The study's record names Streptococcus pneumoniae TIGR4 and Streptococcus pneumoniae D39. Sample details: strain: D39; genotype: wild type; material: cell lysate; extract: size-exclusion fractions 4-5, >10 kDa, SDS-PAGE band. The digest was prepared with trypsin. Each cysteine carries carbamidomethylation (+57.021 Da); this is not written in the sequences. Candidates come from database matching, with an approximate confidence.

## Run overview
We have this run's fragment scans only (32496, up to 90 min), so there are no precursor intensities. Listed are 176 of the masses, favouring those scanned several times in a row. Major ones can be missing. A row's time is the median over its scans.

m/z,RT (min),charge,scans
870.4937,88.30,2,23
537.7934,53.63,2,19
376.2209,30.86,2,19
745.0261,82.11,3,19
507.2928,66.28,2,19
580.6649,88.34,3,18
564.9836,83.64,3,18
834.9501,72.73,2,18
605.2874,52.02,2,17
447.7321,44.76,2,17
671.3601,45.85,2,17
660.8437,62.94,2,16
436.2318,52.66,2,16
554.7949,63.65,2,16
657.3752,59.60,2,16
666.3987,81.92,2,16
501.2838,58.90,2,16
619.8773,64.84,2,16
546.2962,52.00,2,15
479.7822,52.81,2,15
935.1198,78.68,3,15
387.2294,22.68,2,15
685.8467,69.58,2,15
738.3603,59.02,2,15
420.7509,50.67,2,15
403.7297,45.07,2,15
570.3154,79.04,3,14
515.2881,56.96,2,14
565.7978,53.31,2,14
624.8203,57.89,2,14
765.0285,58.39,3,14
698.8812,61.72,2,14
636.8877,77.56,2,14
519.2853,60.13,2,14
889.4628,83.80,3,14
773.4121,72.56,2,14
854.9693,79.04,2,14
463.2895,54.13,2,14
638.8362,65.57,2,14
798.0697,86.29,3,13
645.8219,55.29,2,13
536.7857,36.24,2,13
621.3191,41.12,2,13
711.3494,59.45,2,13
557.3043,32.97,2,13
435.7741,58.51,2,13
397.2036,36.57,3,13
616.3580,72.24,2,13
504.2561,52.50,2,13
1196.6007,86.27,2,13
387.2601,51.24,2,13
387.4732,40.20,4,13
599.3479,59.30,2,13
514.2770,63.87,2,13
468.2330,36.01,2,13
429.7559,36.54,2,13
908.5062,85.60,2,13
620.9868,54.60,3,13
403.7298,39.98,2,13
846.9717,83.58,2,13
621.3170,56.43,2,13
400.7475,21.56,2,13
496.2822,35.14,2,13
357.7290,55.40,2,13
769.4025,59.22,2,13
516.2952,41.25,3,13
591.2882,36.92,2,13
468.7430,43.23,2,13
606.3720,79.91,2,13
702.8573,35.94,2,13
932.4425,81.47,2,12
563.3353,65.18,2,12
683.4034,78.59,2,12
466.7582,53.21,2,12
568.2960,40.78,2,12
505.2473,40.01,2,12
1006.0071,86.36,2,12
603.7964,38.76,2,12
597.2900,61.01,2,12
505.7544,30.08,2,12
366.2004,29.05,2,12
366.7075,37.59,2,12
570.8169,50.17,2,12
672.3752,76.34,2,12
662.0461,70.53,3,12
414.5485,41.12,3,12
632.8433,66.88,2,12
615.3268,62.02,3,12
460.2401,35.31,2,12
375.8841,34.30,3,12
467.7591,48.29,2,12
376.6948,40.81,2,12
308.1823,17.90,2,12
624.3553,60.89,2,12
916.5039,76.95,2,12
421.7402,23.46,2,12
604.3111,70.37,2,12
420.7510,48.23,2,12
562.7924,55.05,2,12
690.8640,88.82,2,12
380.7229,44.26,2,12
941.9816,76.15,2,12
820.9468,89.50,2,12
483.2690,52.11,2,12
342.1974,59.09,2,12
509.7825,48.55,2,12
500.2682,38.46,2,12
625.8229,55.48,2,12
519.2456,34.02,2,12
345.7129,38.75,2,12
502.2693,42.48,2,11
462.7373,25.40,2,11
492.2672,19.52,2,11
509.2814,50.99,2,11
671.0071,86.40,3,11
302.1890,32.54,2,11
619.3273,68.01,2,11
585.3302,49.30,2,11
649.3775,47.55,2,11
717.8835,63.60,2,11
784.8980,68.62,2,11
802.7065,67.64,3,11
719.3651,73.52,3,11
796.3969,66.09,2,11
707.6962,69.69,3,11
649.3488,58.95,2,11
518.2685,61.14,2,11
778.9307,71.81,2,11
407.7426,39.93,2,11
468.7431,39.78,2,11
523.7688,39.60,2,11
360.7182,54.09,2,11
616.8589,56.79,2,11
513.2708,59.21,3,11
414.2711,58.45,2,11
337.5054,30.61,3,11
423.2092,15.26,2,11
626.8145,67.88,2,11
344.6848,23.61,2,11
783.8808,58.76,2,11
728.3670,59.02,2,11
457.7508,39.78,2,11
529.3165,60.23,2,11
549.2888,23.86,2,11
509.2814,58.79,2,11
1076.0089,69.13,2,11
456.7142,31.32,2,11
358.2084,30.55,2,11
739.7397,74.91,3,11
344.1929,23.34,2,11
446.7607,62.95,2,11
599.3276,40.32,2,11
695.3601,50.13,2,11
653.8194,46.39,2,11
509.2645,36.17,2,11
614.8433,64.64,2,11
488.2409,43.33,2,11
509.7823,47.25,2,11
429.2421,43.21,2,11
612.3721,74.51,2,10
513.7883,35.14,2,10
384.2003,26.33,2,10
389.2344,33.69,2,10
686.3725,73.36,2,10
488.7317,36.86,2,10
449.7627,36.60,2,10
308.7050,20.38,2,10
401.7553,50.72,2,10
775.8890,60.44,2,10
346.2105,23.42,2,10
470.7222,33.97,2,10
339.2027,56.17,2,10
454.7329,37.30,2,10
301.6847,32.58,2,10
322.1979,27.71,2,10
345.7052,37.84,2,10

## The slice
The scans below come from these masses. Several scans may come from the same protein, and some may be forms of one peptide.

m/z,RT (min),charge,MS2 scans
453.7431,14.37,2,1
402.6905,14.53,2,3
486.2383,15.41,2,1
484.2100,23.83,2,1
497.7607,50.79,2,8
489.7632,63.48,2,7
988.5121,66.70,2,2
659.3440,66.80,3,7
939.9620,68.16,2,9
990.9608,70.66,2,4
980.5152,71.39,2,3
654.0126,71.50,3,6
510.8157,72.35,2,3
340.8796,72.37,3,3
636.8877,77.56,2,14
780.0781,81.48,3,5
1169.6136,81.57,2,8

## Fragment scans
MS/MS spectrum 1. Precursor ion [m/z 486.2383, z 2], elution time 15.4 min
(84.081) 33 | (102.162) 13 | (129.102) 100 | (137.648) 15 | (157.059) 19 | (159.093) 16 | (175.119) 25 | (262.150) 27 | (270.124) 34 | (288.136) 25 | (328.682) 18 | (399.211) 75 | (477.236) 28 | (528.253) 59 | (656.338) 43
Leading candidate: EWKEHSR
Probability correct: 0.99
Assignments:
(84.081) 33 immonium K-NH3 | (102.162) 13 none | (129.102) 100 none | (137.648) 15 none | (157.059) 19 none | (159.093) 16 immonium W | (175.119) 25 y_1 | (262.150) 27 y_2 | (270.124) 34 none | (288.136) 25 a_2 | (328.682) 18 y_5 2+ | (399.211) 75 y_3 | (477.236) 28 precursor-H2O 2+ | (528.253) 59 y_4 | (656.338) 43 none

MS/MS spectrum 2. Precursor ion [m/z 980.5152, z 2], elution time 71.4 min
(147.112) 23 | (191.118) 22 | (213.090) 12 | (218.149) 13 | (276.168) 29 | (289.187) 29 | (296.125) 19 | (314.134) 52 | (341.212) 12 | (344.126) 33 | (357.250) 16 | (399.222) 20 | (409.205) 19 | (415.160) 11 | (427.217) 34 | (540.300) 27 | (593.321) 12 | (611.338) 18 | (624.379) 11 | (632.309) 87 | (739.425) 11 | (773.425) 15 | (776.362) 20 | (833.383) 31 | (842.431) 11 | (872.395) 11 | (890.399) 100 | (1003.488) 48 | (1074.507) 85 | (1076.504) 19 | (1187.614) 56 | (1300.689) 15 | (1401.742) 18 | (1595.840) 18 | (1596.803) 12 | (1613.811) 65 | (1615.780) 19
Leading candidate: AFKPDTIIALGGGSPMDAAK
Probability correct: 0.99
Assignments:
(147.112) 23 y_1 | (191.118) 22 a_2 | (213.090) 12 none | (218.149) 13 y_2 | (276.168) 29 none | (289.187) 29 y_3 | (296.125) 19 PDT-H2O internal | (314.134) 52 PDT internal | (341.212) 12 none | (344.126) 33 PMD internal | (357.250) 16 none | (399.222) 20 none | (409.205) 19 none | (415.160) 11 none | (427.217) 34 PDTI internal | (540.300) 27 PDTII internal | (593.321) 12 none | (611.338) 18 PDTIIA internal | (624.379) 11 none | (632.309) 87 y_6 | (739.425) 11 none | (773.425) 15 b_7 | (776.362) 20 y_8 | (833.383) 31 y_9 | (842.431) 11 none | (872.395) 11 y_10-H2O | (890.399) 100 y_10 | (1003.488) 48 y_11 | (1074.507) 85 y_12 | (1076.504) 19 none | (1187.614) 56 y_13 | (1300.689) 15 y_14 | (1401.742) 18 y_15 | (1595.840) 18 y_17-H2O | (1596.803) 12 y_17-NH3 | (1613.811) 65 y_17 | (1615.780) 19 none

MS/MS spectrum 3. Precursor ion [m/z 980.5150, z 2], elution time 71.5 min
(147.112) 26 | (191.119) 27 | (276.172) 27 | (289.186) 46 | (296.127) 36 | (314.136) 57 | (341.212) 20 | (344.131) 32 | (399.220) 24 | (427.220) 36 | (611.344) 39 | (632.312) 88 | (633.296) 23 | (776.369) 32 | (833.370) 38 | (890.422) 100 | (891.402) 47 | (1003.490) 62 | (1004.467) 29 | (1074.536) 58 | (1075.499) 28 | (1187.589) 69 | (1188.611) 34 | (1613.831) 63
Same precursor as scan 2 and at about the same time. Shared peaks include that scan's y_1, y_3, y_6, y_8, y_9, y_11, y_13 and y_17.
Leading candidate: AFKPDTIIALGGGSPMDAAK
Probability correct: 0.90
Assignments:
(147.112) 26 y_1 | (191.119) 27 a_2 | (276.172) 27 FK internal | (289.186) 46 y_3 | (296.127) 36 PDT-H2O internal | (314.136) 57 PDT internal | (341.212) 20 none | (344.131) 32 PMD internal | (399.220) 24 none | (427.220) 36 PDTI internal | (611.344) 39 PDTIIA internal | (632.312) 88 y_6 | (633.296) 23 none | (776.369) 32 y_8 | (833.370) 38 y_9 | (890.422) 100 none | (891.402) 47 none | (1003.490) 62 y_11 | (1004.467) 29 none | (1074.536) 58 y_12 | (1075.499) 28 none | (1187.589) 69 y_13 | (1188.611) 34 none | (1613.831) 63 y_17

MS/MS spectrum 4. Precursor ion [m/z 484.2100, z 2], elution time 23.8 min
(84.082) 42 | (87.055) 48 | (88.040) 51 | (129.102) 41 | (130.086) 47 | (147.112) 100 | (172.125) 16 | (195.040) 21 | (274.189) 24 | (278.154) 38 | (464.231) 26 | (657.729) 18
Leading candidate: NNM[Oxidation]QWMK
Probability correct: 0.98
Assignments:
(84.082) 42 immonium K-NH3 | (87.055) 48 a_1 | (88.040) 51 none | (129.102) 41 y_1-H2O | (130.086) 47 y_1-NH3 | (147.112) 100 y_1 | (172.125) 16 none | (195.040) 21 none | (274.189) 24 none | (278.154) 38 y_2 | (464.231) 26 y_3 | (657.729) 18 none

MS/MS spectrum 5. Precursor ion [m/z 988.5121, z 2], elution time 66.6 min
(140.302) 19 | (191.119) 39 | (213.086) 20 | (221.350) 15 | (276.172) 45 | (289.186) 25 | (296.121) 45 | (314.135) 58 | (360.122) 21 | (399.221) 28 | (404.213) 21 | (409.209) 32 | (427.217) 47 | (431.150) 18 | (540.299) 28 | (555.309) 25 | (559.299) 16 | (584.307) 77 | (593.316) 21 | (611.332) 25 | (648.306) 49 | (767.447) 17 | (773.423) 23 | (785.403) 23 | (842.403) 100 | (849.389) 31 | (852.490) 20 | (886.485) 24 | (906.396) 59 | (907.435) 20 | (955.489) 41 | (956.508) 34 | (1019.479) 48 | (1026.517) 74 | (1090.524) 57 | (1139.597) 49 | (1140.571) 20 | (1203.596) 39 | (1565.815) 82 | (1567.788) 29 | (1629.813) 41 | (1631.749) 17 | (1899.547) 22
Relative to scan 2, this peptide measures about 15.99 Da heavier. Shared peaks include that scan's b_7 and y_3. Moved by the same mass: that scan's y_6 to 648.306, y_9 to 849.389, y_10 to 906.396, y_11 to 1019.479, y_12 to 1090.524.
Leading candidate: AFKPDTIIALGGGSPM[Oxidation]DAAK
Probability correct: 0.90
Assignments:
(140.302) 19 none | (191.119) 39 a_2 | (213.086) 20 none | (221.350) 15 none | (276.172) 45 none | (289.186) 25 y_3 | (296.121) 45 PDT-H2O internal | (314.135) 58 PDT internal | (360.122) 21 PM[Oxidation]D internal | (399.221) 28 none | (404.213) 21 y_4 | (409.209) 32 none | (427.217) 47 PDTI internal | (431.150) 18 none | (540.299) 28 PDTII internal | (555.309) 25 none | (559.299) 16 none | (584.307) 77 none | (593.316) 21 none | (611.332) 25 none | (648.306) 49 y_6 | (767.447) 17 none | (773.423) 23 b_7 | (785.403) 23 none | (842.403) 100 y_10-CH4SO | (849.389) 31 y_9 | (852.490) 20 none | (886.485) 24 none | (906.396) 59 y_10 | (907.435) 20 none | (955.489) 41 y_11-CH4SO | (956.508) 34 precursor-CH4SO 2+ | (1019.479) 48 y_11 | (1026.517) 74 y_12-CH4SO | (1090.524) 57 y_12 | (1139.597) 49 y_13-CH4SO | (1140.571) 20 none | (1203.596) 39 y_13 | (1565.815) 82 y_17-CH4SO | (1567.788) 29 none | (1629.813) 41 y_17 | (1631.749) 17 none | (1899.547) 22 none

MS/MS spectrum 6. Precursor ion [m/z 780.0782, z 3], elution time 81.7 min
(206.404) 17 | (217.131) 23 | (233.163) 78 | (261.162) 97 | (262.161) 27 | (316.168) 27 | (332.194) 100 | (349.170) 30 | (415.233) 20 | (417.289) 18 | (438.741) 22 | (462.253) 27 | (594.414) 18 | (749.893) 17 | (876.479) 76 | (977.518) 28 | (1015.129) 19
Leading candidate: FIAIPTTSGTGSEVTPFAVISDK
Probability correct: 0.90
Assignments:
(206.404) 17 none | (217.131) 23 none | (233.163) 78 a_2 | (261.162) 97 b_2 | (262.161) 27 none | (316.168) 27 none | (332.194) 100 b_3 | (349.170) 30 y_3 | (415.233) 20 PFAV internal | (417.289) 18 none | (438.741) 22 y_8 2+ | (462.253) 27 y_4 | (594.414) 18 none | (749.893) 17 none | (876.479) 76 y_8 | (977.518) 28 y_9 | (1015.129) 19 none

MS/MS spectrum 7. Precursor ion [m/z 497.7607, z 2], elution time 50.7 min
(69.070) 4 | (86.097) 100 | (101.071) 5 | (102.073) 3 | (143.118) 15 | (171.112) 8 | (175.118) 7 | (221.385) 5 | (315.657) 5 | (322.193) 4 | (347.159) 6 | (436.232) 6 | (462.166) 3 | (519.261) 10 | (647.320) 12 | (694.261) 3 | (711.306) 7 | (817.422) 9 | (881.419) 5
Leading candidate: IGIQM[Oxidation]NFR
Probability correct: 0.99
Assignments:
(69.070) 4 none | (86.097) 100 immonium L/I | (101.071) 5 immonium Q | (102.073) 3 none | (143.118) 15 a_2 | (171.112) 8 b_2 | (175.118) 7 y_1 | (221.385) 5 none | (315.657) 5 none | (322.193) 4 y_2 | (347.159) 6 none | (436.232) 6 y_3 | (462.166) 3 none | (519.261) 10 y_4-CH4SO | (647.320) 12 y_5-CH4SO | (694.261) 3 none | (711.306) 7 none | (817.422) 9 y_7-CH4SO | (881.419) 5 y_7

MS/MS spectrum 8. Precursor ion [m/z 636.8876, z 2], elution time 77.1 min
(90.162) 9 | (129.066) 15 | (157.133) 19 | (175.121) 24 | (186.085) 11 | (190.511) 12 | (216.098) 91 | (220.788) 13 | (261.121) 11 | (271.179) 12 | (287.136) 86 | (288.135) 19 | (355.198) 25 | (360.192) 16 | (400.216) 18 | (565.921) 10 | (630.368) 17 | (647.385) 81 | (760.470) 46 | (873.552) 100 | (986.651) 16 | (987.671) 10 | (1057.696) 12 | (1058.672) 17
Leading candidate: TNAILLPYVIR
Probability correct: 0.99
Assignments:
(90.162) 9 none | (129.066) 15 none | (157.133) 19 none | (175.121) 24 y_1 | (186.085) 11 NA internal | (190.511) 12 none | (216.098) 91 b_2 | (220.788) 13 none | (261.121) 11 PY internal | (271.179) 12 y_2-NH3 | (287.136) 86 b_3 | (288.135) 19 none | (355.198) 25 none | (360.192) 16 PYV internal | (400.216) 18 b_4 | (565.921) 10 none | (630.368) 17 y_5-NH3 | (647.385) 81 y_5 | (760.470) 46 y_6 | (873.552) 100 y_7 | (986.651) 16 y_8 | (987.671) 10 none | (1057.696) 12 y_9 | (1058.672) 17 none

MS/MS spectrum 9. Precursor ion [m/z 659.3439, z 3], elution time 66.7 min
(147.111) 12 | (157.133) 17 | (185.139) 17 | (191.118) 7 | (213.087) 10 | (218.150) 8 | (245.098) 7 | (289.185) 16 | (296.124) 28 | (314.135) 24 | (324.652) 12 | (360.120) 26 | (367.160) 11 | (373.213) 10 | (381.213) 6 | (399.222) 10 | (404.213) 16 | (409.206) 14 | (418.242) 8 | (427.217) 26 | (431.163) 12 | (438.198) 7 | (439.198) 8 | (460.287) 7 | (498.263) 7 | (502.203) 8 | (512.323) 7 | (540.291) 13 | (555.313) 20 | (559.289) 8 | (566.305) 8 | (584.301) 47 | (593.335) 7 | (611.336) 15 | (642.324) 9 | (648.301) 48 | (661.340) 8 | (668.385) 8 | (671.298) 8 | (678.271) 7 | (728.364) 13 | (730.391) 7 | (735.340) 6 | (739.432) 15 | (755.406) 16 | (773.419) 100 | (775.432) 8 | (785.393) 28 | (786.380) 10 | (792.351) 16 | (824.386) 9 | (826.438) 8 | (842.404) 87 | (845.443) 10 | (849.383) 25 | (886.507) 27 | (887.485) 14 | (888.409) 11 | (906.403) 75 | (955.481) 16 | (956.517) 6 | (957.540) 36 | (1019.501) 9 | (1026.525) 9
The same neutral mass as scan 5, at another charge and at about the same time. The peaks in common include scan 5's b_7, y_3, y_4, y_6, y_9, y_10 and y_11.
Leading candidate: AFKPDTIIALGGGSPM[Oxidation]DAAK
Probability correct: 0.99
Assignments:
(147.111) 12 y_1 | (157.133) 17 none | (185.139) 17 none | (191.118) 7 a_2 | (213.087) 10 PD internal | (218.150) 8 y_2 | (245.098) 7 PM[Oxidation] internal | (289.185) 16 y_3 | (296.124) 28 PDT-H2O internal | (314.135) 24 PDT internal | (324.652) 12 y_6 2+ | (360.120) 26 PM[Oxidation]D internal | (367.160) 11 none | (373.213) 10 none | (381.213) 6 none | (399.222) 10 none | (404.213) 16 y_4 | (409.206) 14 none | (418.242) 8 none | (427.217) 26 PDTI internal | (431.163) 12 PM[Oxidation]DA internal | (438.198) 7 none | (439.198) 8 none | (460.287) 7 none | (498.263) 7 none | (502.203) 8 none | (512.323) 7 none | (540.291) 13 none | (555.313) 20 b_11-H2O 2+ | (559.289) 8 b_5 | (566.305) 8 none | (584.301) 47 y_6-CH4SO | (593.335) 7 none | (611.336) 15 PDTIIA internal | (642.324) 9 b_6-H2O | (648.301) 48 y_6 | (661.340) 8 none | (668.385) 8 none | (671.298) 8 none | (678.271) 7 none | (728.364) 13 none | (730.391) 7 none | (735.340) 6 y_7 | (739.432) 15 none | (755.406) 16 b_7-H2O | (773.419) 100 b_7 | (775.432) 8 none | (785.393) 28 none | (786.380) 10 none | (792.351) 16 y_8 | (824.386) 9 none | (826.438) 8 none | (842.404) 87 y_10-CH4SO | (845.443) 10 none | (849.383) 25 y_9 | (886.507) 27 b_8 | (887.485) 14 none | (888.409) 11 none | (906.403) 75 y_10 | (955.481) 16 y_11-CH4SO | (956.517) 6 none | (957.540) 36 b_9 | (1019.501) 9 y_11 | (1026.525) 9 y_12-CH4SO

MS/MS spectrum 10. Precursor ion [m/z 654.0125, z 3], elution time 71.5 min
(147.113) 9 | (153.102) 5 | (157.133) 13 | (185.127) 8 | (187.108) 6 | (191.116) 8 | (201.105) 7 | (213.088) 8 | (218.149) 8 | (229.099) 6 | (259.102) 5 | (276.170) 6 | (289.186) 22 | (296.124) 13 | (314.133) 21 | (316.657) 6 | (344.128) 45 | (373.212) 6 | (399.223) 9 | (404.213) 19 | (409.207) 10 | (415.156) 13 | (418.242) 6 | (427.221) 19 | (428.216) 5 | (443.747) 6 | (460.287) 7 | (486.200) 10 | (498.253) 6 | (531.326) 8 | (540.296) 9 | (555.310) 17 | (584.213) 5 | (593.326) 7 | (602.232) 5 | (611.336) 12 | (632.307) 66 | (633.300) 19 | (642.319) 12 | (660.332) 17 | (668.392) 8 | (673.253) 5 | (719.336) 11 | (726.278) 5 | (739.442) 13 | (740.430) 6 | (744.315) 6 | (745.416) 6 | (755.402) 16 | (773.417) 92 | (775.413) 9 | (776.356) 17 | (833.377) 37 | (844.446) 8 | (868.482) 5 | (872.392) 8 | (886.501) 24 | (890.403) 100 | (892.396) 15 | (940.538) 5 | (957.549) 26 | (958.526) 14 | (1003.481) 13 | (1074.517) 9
The same neutral mass as scan 2, at another charge and at about the same time. Shared peaks include scan 2's y_2, y_3, y_6, y_8, y_9, y_10, y_11 and y_12.
Leading candidate: AFKPDTIIALGGGSPMDAAK
Probability correct: 0.99
Assignments:
(147.113) 9 y_1 | (153.102) 5 none | (157.133) 13 IA-CO internal | (185.127) 8 IA internal | (187.108) 6 none | (191.116) 8 a_2 | (201.105) 7 b_2-H2O | (213.088) 8 PD internal | (218.149) 8 y_2 | (229.099) 6 PM internal | (259.102) 5 GGGS internal | (276.170) 6 FK internal | (289.186) 22 y_3 | (296.124) 13 PDT-H2O internal | (314.133) 21 PDT internal | (316.657) 6 y_6 2+ | (344.128) 45 PMD internal | (373.212) 6 none | (399.223) 9 none | (404.213) 19 y_4 | (409.207) 10 none | (415.156) 13 none | (418.242) 6 none | (427.221) 19 none | (428.216) 5 none | (443.747) 6 b_8 2+ | (460.287) 7 none | (486.200) 10 PMDAA internal | (498.253) 6 none | (531.326) 8 none | (540.296) 9 none | (555.310) 17 b_11-H2O 2+ | (584.213) 5 none | (593.326) 7 none | (602.232) 5 none | (611.336) 12 PDTIIA internal | (632.307) 66 y_6 | (633.300) 19 none | (642.319) 12 b_6-H2O | (660.332) 17 b_6 | (668.392) 8 none | (673.253) 5 none | (719.336) 11 y_7 | (726.278) 5 none | (739.442) 13 none | (740.430) 6 none | (744.315) 6 none | (745.416) 6 a_7 | (755.402) 16 b_7-H2O | (773.417) 92 b_7 | (775.413) 9 none | (776.356) 17 y_8 | (833.377) 37 y_9 | (844.446) 8 none | (868.482) 5 b_8-H2O | (872.392) 8 y_10-H2O | (886.501) 24 b_8 | (890.403) 100 y_10 | (892.396) 15 none | (940.538) 5 none | (957.549) 26 b_9 | (958.526) 14 none | (1003.481) 13 y_11 | (1074.517) 9 y_12

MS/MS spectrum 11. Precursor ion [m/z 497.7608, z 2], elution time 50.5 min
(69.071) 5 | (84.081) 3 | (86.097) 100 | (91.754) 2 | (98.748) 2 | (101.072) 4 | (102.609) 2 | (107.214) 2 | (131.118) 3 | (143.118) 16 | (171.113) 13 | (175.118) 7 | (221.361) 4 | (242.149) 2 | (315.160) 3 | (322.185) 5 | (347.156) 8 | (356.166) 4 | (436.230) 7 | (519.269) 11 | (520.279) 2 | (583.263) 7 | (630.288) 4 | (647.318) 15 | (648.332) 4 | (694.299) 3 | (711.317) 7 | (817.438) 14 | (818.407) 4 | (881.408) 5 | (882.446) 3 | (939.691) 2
Same precursor as scan 7 and at about the same time. The peaks in common include scan 7's b_2, y_1, y_2 and y_3.
Leading candidate: IGIQM[Oxidation]NFR
Probability correct: 0.99
Assignments:
(69.071) 5 none | (84.081) 3 none | (86.097) 100 immonium L/I | (91.754) 2 none | (98.748) 2 none | (101.072) 4 immonium Q | (102.609) 2 none | (107.214) 2 none | (131.118) 3 none | (143.118) 16 a_2 | (171.113) 13 b_2 | (175.118) 7 y_1 | (221.361) 4 none | (242.149) 2 IQ internal | (315.160) 3 none | (322.185) 5 y_2 | (347.156) 8 none | (356.166) 4 y_5 2+ | (436.230) 7 y_3 | (519.269) 11 y_4-CH4SO | (520.279) 2 none | (583.263) 7 y_4 | (630.288) 4 none | (647.318) 15 none | (648.332) 4 none | (694.299) 3 y_5-NH3 | (711.317) 7 y_5 | (817.438) 14 none | (818.407) 4 none | (881.408) 5 none | (882.446) 3 none | (939.691) 2 none

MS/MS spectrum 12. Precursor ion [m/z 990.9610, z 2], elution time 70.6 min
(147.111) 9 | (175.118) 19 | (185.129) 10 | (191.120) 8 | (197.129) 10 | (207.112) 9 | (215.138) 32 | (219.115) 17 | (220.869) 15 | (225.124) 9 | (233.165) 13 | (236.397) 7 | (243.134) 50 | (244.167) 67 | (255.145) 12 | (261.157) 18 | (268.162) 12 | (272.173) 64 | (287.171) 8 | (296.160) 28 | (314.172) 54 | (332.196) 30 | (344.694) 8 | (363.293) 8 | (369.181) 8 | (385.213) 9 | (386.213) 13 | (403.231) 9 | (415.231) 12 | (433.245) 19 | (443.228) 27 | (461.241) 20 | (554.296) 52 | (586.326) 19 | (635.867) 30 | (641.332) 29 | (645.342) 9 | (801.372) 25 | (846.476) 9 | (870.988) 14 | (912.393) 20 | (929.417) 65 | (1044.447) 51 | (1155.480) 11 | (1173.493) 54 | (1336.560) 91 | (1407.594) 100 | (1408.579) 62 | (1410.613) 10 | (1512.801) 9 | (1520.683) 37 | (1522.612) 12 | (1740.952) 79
Leading candidate: ELAFLAYEDQCSPANPR
Probability correct: 0.99
Assignments:
(147.111) 9 none | (175.118) 19 y_1 | (185.129) 10 LA internal | (191.120) 8 none | (197.129) 10 none | (207.112) 9 none | (215.138) 32 a_2 | (219.115) 17 AF internal | (220.869) 15 none | (225.124) 9 b_2-H2O | (233.165) 13 FL-CO internal | (236.397) 7 none | (243.134) 50 b_2 | (244.167) 67 none | (255.145) 12 y_2-NH3 | (261.157) 18 FL internal | (268.162) 12 none | (272.173) 64 y_2 | (287.171) 8 none | (296.160) 28 b_3-H2O | (314.172) 54 b_3 | (332.196) 30 LAF internal | (344.694) 8 none | (363.293) 8 none | (369.181) 8 none | (385.213) 9 none | (386.213) 13 y_3 | (403.231) 9 AFLA internal | (415.231) 12 none | (433.245) 19 a_4 | (443.228) 27 b_4-H2O | (461.241) 20 b_4 | (554.296) 52 y_5 | (586.326) 19 none | (635.867) 30 none | (641.332) 29 y_6 | (645.342) 9 none | (801.372) 25 y_7 | (846.476) 9 none | (870.988) 14 none | (912.393) 20 y_8-NH3 | (929.417) 65 y_8 | (1044.447) 51 y_9 | (1155.480) 11 y_10-H2O | (1173.493) 54 y_10 | (1336.560) 91 y_11 | (1407.594) 100 y_12 | (1408.579) 62 none | (1410.613) 10 b_12-NH3 | (1512.801) 9 none | (1520.683) 37 y_13 | (1522.612) 12 none | (1740.952) 79 none

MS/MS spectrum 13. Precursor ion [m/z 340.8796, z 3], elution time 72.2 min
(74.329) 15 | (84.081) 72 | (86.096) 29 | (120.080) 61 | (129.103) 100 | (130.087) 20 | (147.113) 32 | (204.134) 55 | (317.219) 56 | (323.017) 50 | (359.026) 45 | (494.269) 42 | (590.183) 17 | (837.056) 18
Leading candidate: AFKFPLLGK
Probability correct: 0.99
Assignments:
(74.329) 15 none | (84.081) 72 immonium K-NH3 | (86.096) 29 immonium L/I | (120.080) 61 immonium F | (129.103) 100 y_1-H2O | (130.087) 20 y_1-NH3 | (147.113) 32 y_1 | (204.134) 55 y_2 | (317.219) 56 y_3 | (323.017) 50 none | (359.026) 45 none | (494.269) 42 b_4 | (590.183) 17 none | (837.056) 18 none

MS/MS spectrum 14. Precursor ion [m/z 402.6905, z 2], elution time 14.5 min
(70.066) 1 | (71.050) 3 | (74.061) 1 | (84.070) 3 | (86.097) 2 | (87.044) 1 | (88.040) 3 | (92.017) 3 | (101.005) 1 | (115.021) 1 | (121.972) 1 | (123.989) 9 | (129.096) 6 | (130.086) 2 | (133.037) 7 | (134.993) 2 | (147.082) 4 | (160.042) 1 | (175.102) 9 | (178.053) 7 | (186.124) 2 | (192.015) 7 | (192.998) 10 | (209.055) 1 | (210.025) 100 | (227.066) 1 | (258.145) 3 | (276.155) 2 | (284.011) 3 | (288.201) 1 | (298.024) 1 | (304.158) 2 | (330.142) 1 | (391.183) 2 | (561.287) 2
Leading candidate: DQGIDEK
Probability correct: 0.90
Assignments:
(70.066) 1 none | (71.050) 3 none | (74.061) 1 none | (84.070) 3 none | (86.097) 2 immonium L/I | (87.044) 1 none | (88.040) 3 a_1 | (92.017) 3 none | (101.005) 1 none | (115.021) 1 none | (121.972) 1 none | (123.989) 9 none | (129.096) 6 none | (130.086) 2 y_1-NH3 | (133.037) 7 none | (134.993) 2 none | (147.082) 4 none | (160.042) 1 none | (175.102) 9 none | (178.053) 7 none | (186.124) 2 none | (192.015) 7 none | (192.998) 10 none | (209.055) 1 none | (210.025) 100 none | (227.066) 1 b_2-NH3 | (258.145) 3 y_2-H2O | (276.155) 2 y_2 | (284.011) 3 none | (288.201) 1 none | (298.024) 1 none | (304.158) 2 none | (330.142) 1 none | (391.183) 2 y_3 | (561.287) 2 y_5

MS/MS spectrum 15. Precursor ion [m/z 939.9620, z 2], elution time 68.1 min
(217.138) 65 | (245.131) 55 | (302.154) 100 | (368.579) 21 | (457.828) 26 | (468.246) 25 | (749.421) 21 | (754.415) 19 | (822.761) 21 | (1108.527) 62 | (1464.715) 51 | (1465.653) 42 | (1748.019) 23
Leading candidate: MLGLPASTPEEGVESYAK
Probability correct: 0.60
Assignments:
(217.138) 65 a_2 | (245.131) 55 b_2 | (302.154) 100 b_3 | (368.579) 21 none | (457.828) 26 none | (468.246) 25 y_4 | (749.421) 21 none | (754.415) 19 none | (822.761) 21 none | (1108.527) 62 y_10 | (1464.715) 51 none | (1465.653) 42 none | (1748.019) 23 none

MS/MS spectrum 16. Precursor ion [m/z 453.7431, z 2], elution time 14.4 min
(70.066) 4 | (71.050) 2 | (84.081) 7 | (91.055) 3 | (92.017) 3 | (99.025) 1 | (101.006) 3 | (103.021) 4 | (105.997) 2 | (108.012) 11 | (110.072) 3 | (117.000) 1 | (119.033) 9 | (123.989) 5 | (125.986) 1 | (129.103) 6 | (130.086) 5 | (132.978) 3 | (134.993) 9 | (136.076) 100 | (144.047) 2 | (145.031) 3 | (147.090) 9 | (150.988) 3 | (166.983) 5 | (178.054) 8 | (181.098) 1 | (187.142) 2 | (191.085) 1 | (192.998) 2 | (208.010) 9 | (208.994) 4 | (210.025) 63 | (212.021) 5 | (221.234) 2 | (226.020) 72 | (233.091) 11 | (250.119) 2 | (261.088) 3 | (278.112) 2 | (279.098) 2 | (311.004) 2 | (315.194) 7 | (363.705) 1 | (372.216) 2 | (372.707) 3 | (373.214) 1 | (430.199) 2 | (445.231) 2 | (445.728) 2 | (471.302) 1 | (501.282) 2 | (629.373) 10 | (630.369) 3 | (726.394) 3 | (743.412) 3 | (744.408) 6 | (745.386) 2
Leading candidate: YNGTRPAK
Probability correct: 0.85
Assignments:
(70.066) 4 immonium P | (71.050) 2 none | (84.081) 7 immonium K-NH3 | (91.055) 3 none | (92.017) 3 none | (99.025) 1 none | (101.006) 3 none | (103.021) 4 none | (105.997) 2 none | (108.012) 11 none | (110.072) 3 none | (117.000) 1 none | (119.033) 9 none | (123.989) 5 none | (125.986) 1 none | (129.103) 6 y_1-H2O | (130.086) 5 y_1-NH3 | (132.978) 3 none | (134.993) 9 none | (136.076) 100 immonium Y | (144.047) 2 none | (145.031) 3 none | (147.090) 9 none | (150.988) 3 none | (166.983) 5 none | (178.054) 8 none | (181.098) 1 none | (187.142) 2 none | (191.085) 1 none | (192.998) 2 none | (208.010) 9 none | (208.994) 4 none | (210.025) 63 none | (212.021) 5 none | (221.234) 2 none | (226.020) 72 none | (233.091) 11 none | (250.119) 2 a_2 | (261.088) 3 b_2-NH3 | (278.112) 2 b_2 | (279.098) 2 none | (311.004) 2 none | (315.194) 7 y_6 2+ | (363.705) 1 y_7-NH3 2+ | (372.216) 2 y_7 2+ | (372.707) 3 none | (373.214) 1 none | (430.199) 2 none | (445.231) 2 precursor-NH3 2+ | (445.728) 2 none | (471.302) 1 y_4 | (501.282) 2 none | (629.373) 10 y_6 | (630.369) 3 none | (726.394) 3 y_7-NH3 | (743.412) 3 y_7 | (744.408) 6 none | (745.386) 2 none

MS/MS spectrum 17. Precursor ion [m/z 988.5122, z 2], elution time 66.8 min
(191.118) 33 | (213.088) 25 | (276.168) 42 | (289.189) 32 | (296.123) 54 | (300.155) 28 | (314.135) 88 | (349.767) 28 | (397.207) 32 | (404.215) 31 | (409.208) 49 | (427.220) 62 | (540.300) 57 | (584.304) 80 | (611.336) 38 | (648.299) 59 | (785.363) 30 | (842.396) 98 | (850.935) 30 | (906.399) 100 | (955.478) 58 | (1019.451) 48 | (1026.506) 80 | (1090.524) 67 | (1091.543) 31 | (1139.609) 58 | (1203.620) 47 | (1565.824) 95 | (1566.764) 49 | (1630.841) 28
The same neutral mass as scan 9, at another charge and at about the same time. Recurring here: that scan's y_3, y_4, y_6 and y_10.
Leading candidate: AFKPDTIIALGGGSPM[Oxidation]DAAK
Probability correct: 0.90
Assignments:
(191.118) 33 a_2 | (213.088) 25 none | (276.168) 42 none | (289.189) 32 y_3 | (296.123) 54 PDT-H2O internal | (300.155) 28 none | (314.135) 88 PDT internal | (349.767) 28 none | (397.207) 32 none | (404.215) 31 y_4 | (409.208) 49 none | (427.220) 62 PDTI internal | (540.300) 57 none | (584.304) 80 y_6-CH4SO | (611.336) 38 none | (648.299) 59 y_6 | (785.363) 30 none | (842.396) 98 none | (850.935) 30 none | (906.399) 100 y_10 | (955.478) 58 none | (1019.451) 48 none | (1026.506) 80 none | (1090.524) 67 y_12 | (1091.543) 31 none | (1139.609) 58 y_13-CH4SO | (1203.620) 47 y_13 | (1565.824) 95 y_17-CH4SO | (1566.764) 49 none | (1630.841) 28 none

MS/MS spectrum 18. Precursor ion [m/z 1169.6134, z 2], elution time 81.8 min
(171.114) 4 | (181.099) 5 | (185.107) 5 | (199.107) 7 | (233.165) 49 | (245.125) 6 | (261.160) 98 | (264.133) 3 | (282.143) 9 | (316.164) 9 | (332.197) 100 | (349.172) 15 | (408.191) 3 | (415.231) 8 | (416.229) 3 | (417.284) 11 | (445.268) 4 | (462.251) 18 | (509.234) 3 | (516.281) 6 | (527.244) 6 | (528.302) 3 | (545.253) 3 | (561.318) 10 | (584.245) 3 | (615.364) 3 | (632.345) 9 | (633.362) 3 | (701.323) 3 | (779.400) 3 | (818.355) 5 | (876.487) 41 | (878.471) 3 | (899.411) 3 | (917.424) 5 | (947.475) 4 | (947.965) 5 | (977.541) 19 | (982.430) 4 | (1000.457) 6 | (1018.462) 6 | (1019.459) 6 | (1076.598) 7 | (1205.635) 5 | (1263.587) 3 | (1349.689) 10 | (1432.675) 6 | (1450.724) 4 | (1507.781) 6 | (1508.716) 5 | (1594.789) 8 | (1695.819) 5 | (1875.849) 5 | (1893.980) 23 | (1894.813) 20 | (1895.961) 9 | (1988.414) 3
Same neutral mass as scan 6, in a different charge state and at about the same time. The peaks in common include that scan's b_2, b_3, y_3, y_4 and y_8.
Leading candidate: FIAIPTTSGTGSEVTPFAVISDK
Probability correct: 0.99
Assignments:
(171.114) 4 AV internal | (181.099) 5 PT-H2O internal | (185.107) 5 none | (199.107) 7 PT internal | (233.165) 49 a_2 | (245.125) 6 none | (261.160) 98 b_2 | (264.133) 3 none | (282.143) 9 none | (316.164) 9 PFA internal | (332.197) 100 b_3 | (349.172) 15 y_3 | (408.191) 3 none | (415.231) 8 PFAV internal | (416.229) 3 none | (417.284) 11 none | (445.268) 4 none | (462.251) 18 y_4 | (509.234) 3 none | (516.281) 6 none | (527.244) 6 none | (528.302) 3 none | (545.253) 3 PTTSGT internal | (561.318) 10 y_5 | (584.245) 3 none | (615.364) 3 none | (632.345) 9 none | (633.362) 3 none | (701.323) 3 none | (779.400) 3 none | (818.355) 5 none | (876.487) 41 y_8 | (878.471) 3 none | (899.411) 3 none | (917.424) 5 none | (947.475) 4 y_19 2+ | (947.965) 5 none | (977.541) 19 y_9 | (982.430) 4 none | (1000.457) 6 none | (1018.462) 6 none | (1019.459) 6 none | (1076.598) 7 y_10 | (1205.635) 5 y_11 | (1263.587) 3 none | (1349.689) 10 y_13 | (1432.675) 6 none | (1450.724) 4 y_14 | (1507.781) 6 y_15 | (1508.716) 5 none | (1594.789) 8 y_16 | (1695.819) 5 y_17 | (1875.849) 5 none | (1893.980) 23 y_19 | (1894.813) 20 none | (1895.961) 9 none | (1988.414) 3 none

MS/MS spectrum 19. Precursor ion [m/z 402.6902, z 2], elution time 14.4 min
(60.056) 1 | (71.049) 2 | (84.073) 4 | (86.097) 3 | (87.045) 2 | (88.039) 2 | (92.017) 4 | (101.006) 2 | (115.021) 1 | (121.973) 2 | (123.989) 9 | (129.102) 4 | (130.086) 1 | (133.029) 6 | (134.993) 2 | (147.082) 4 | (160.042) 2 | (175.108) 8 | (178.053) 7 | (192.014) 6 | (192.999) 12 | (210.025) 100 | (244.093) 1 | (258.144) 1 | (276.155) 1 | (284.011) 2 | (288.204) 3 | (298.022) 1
Leading candidate: DQGIDEK
Probability correct: 0.90
Assignments:
(60.056) 1 none | (71.049) 2 none | (84.073) 4 none | (86.097) 3 immonium L/I | (87.045) 2 none | (88.039) 2 a_1 | (92.017) 4 none | (101.006) 2 none | (115.021) 1 none | (121.973) 2 none | (123.989) 9 none | (129.102) 4 y_1-H2O | (130.086) 1 y_1-NH3 | (133.029) 6 none | (134.993) 2 none | (147.082) 4 none | (160.042) 2 none | (175.108) 8 none | (178.053) 7 none | (192.014) 6 none | (192.999) 12 none | (210.025) 100 none | (244.093) 1 b_2 | (258.144) 1 y_2-H2O | (276.155) 1 y_2 | (284.011) 2 none | (288.204) 3 none | (298.022) 1 none

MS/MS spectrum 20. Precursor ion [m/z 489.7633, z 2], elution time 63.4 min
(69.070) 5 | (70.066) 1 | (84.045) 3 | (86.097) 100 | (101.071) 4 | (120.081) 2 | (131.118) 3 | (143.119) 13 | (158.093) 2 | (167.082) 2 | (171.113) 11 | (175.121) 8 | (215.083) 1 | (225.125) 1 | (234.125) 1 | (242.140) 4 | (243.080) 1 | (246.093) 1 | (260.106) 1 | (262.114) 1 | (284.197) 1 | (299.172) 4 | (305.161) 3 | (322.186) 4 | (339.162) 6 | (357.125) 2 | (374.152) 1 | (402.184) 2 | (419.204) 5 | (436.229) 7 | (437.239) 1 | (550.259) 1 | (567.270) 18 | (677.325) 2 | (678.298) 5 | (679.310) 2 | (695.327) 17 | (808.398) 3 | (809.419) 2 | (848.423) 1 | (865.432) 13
Compared with scan 7, this peptide measures about 15.99 Da lighter. Recurring here: that scan's b_2, y_1, y_2 and y_3. Shifted by that mass: that scan's y_7 to 865.432.
Leading candidate: IGIQMNFR
Probability correct: 0.99
Assignments:
(69.070) 5 none | (70.066) 1 none | (84.045) 3 immonium Q-NH3 | (86.097) 100 immonium L/I | (101.071) 4 immonium Q | (120.081) 2 immonium F | (131.118) 3 none | (143.119) 13 a_2 | (158.093) 2 y_1-NH3 | (167.082) 2 none | (171.113) 11 b_2 | (175.121) 8 y_1 | (215.083) 1 none | (225.125) 1 none | (234.125) 1 none | (242.140) 4 none | (243.080) 1 none | (246.093) 1 none | (260.106) 1 QM internal | (262.114) 1 none | (284.197) 1 b_3 | (299.172) 4 GIQ internal | (305.161) 3 y_2-NH3 | (322.186) 4 y_2 | (339.162) 6 none | (357.125) 2 none | (374.152) 1 none | (402.184) 2 none | (419.204) 5 y_3-NH3 | (436.229) 7 y_3 | (437.239) 1 none | (550.259) 1 none | (567.270) 18 y_4 | (677.325) 2 none | (678.298) 5 y_5-NH3 | (679.310) 2 none | (695.327) 17 y_5 | (808.398) 3 none | (809.419) 2 none | (848.423) 1 none | (865.432) 13 y_7

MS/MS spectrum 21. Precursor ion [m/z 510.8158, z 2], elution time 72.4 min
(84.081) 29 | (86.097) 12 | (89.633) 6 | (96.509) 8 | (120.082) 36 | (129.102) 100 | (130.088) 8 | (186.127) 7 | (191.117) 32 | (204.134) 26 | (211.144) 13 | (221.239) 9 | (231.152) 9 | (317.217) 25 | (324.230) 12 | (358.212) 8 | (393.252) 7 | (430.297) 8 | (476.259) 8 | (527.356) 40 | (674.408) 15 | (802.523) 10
Leading candidate: AFKFPLLGK
Probability correct: 0.99
Assignments:
(84.081) 29 immonium K-NH3 | (86.097) 12 immonium L/I | (89.633) 6 none | (96.509) 8 none | (120.082) 36 immonium F | (129.102) 100 y_1-H2O | (130.088) 8 y_1-NH3 | (186.127) 7 none | (191.117) 32 a_2 | (204.134) 26 y_2 | (211.144) 13 PL internal | (221.239) 9 none | (231.152) 9 none | (317.217) 25 y_3 | (324.230) 12 PLL internal | (358.212) 8 FPL internal | (393.252) 7 y_7-NH3 2+ | (430.297) 8 y_4 | (476.259) 8 b_4-H2O | (527.356) 40 y_5 | (674.408) 15 none | (802.523) 10 y_7

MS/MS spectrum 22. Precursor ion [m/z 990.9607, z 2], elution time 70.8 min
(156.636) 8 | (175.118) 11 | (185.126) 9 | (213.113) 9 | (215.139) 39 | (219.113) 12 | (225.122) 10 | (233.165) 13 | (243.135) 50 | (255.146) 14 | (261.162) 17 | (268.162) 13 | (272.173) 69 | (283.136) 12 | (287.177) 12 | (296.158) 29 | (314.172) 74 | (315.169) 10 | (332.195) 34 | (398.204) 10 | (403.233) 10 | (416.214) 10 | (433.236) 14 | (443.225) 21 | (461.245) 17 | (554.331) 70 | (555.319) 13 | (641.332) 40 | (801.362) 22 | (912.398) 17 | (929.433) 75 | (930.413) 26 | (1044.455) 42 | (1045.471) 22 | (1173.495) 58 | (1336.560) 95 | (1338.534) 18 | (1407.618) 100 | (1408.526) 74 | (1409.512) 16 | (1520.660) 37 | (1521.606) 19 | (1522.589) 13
The same precursor as scan 12 and at about the same time. The peaks in common include that scan's y_6, y_7, y_8, y_9, y_10, y_11, y_12 and y_13.
Leading candidate: ELAFLAYEDQCSPANPR
Probability correct: 0.99
Assignments:
(156.636) 8 none | (175.118) 11 y_1 | (185.126) 9 none | (213.113) 9 none | (215.139) 39 a_2 | (219.113) 12 AF internal | (225.122) 10 b_2-H2O | (233.165) 13 FL-CO internal | (243.135) 50 b_2 | (255.146) 14 y_2-NH3 | (261.162) 17 FL internal | (268.162) 13 none | (272.173) 69 y_2 | (283.136) 12 none | (287.177) 12 none | (296.158) 29 b_3-H2O | (314.172) 74 b_3 | (315.169) 10 none | (332.195) 34 LAF internal | (398.204) 10 none | (403.233) 10 AFLA internal | (416.214) 10 none | (433.236) 14 none | (443.225) 21 b_4-H2O | (461.245) 17 b_4 | (554.331) 70 none | (555.319) 13 none | (641.332) 40 y_6 | (801.362) 22 y_7 | (912.398) 17 y_8-NH3 | (929.433) 75 y_8 | (930.413) 26 none | (1044.455) 42 y_9 | (1045.471) 22 none | (1173.495) 58 y_10 | (1336.560) 95 y_11 | (1338.534) 18 none | (1407.618) 100 y_12 | (1408.526) 74 none | (1409.512) 16 none | (1520.660) 37 y_13 | (1521.606) 19 none | (1522.589) 13 none

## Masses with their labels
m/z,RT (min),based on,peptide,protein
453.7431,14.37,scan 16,YNGTRPAK,adhE
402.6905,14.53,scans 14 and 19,DQGIDEK,adhE
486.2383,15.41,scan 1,EWKEHSR,adhE
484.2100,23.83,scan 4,NNM[Oxidation]QWMK,adhE
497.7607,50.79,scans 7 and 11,IGIQM[Oxidation]NFR,adhE
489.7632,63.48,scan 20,IGIQMNFR,adhE
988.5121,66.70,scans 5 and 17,AFKPDTIIALGGGSPM[Oxidation]DAAK,adhE
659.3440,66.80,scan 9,AFKPDTIIALGGGSPM[Oxidation]DAAK,adhE
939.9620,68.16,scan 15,MLGLPASTPEEGVESYAK (uncertain),"adhE, if the peptide is right"
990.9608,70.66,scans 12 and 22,ELAFLAYEDQCSPANPR,adhE
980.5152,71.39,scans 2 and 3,AFKPDTIIALGGGSPMDAAK,adhE
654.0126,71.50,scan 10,AFKPDTIIALGGGSPMDAAK,adhE
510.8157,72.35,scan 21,AFKFPLLGK,adhE
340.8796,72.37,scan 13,AFKFPLLGK,adhE
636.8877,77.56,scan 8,TNAILLPYVIR,adhE
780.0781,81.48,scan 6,FIAIPTTSGTGSEVTPFAVISDK,adhE
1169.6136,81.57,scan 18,FIAIPTTSGTGSEVTPFAVISDK,adhE

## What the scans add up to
- Scans 1, 2, 3, 4, 5, 6, 7, 8, 9, 10, 11, 12, 13, 14, 16, 17, 18, 19, 20, 21 and 22: 10 peptides of Aldehyde-alcohol dehydrogenase (adhE, A0A0H2ZM56). These scans cover residues 465-471, 549-568, 595-603, 607-629, 753-771 and 819-857 of its 883 residues. Scan 15 may belong here too.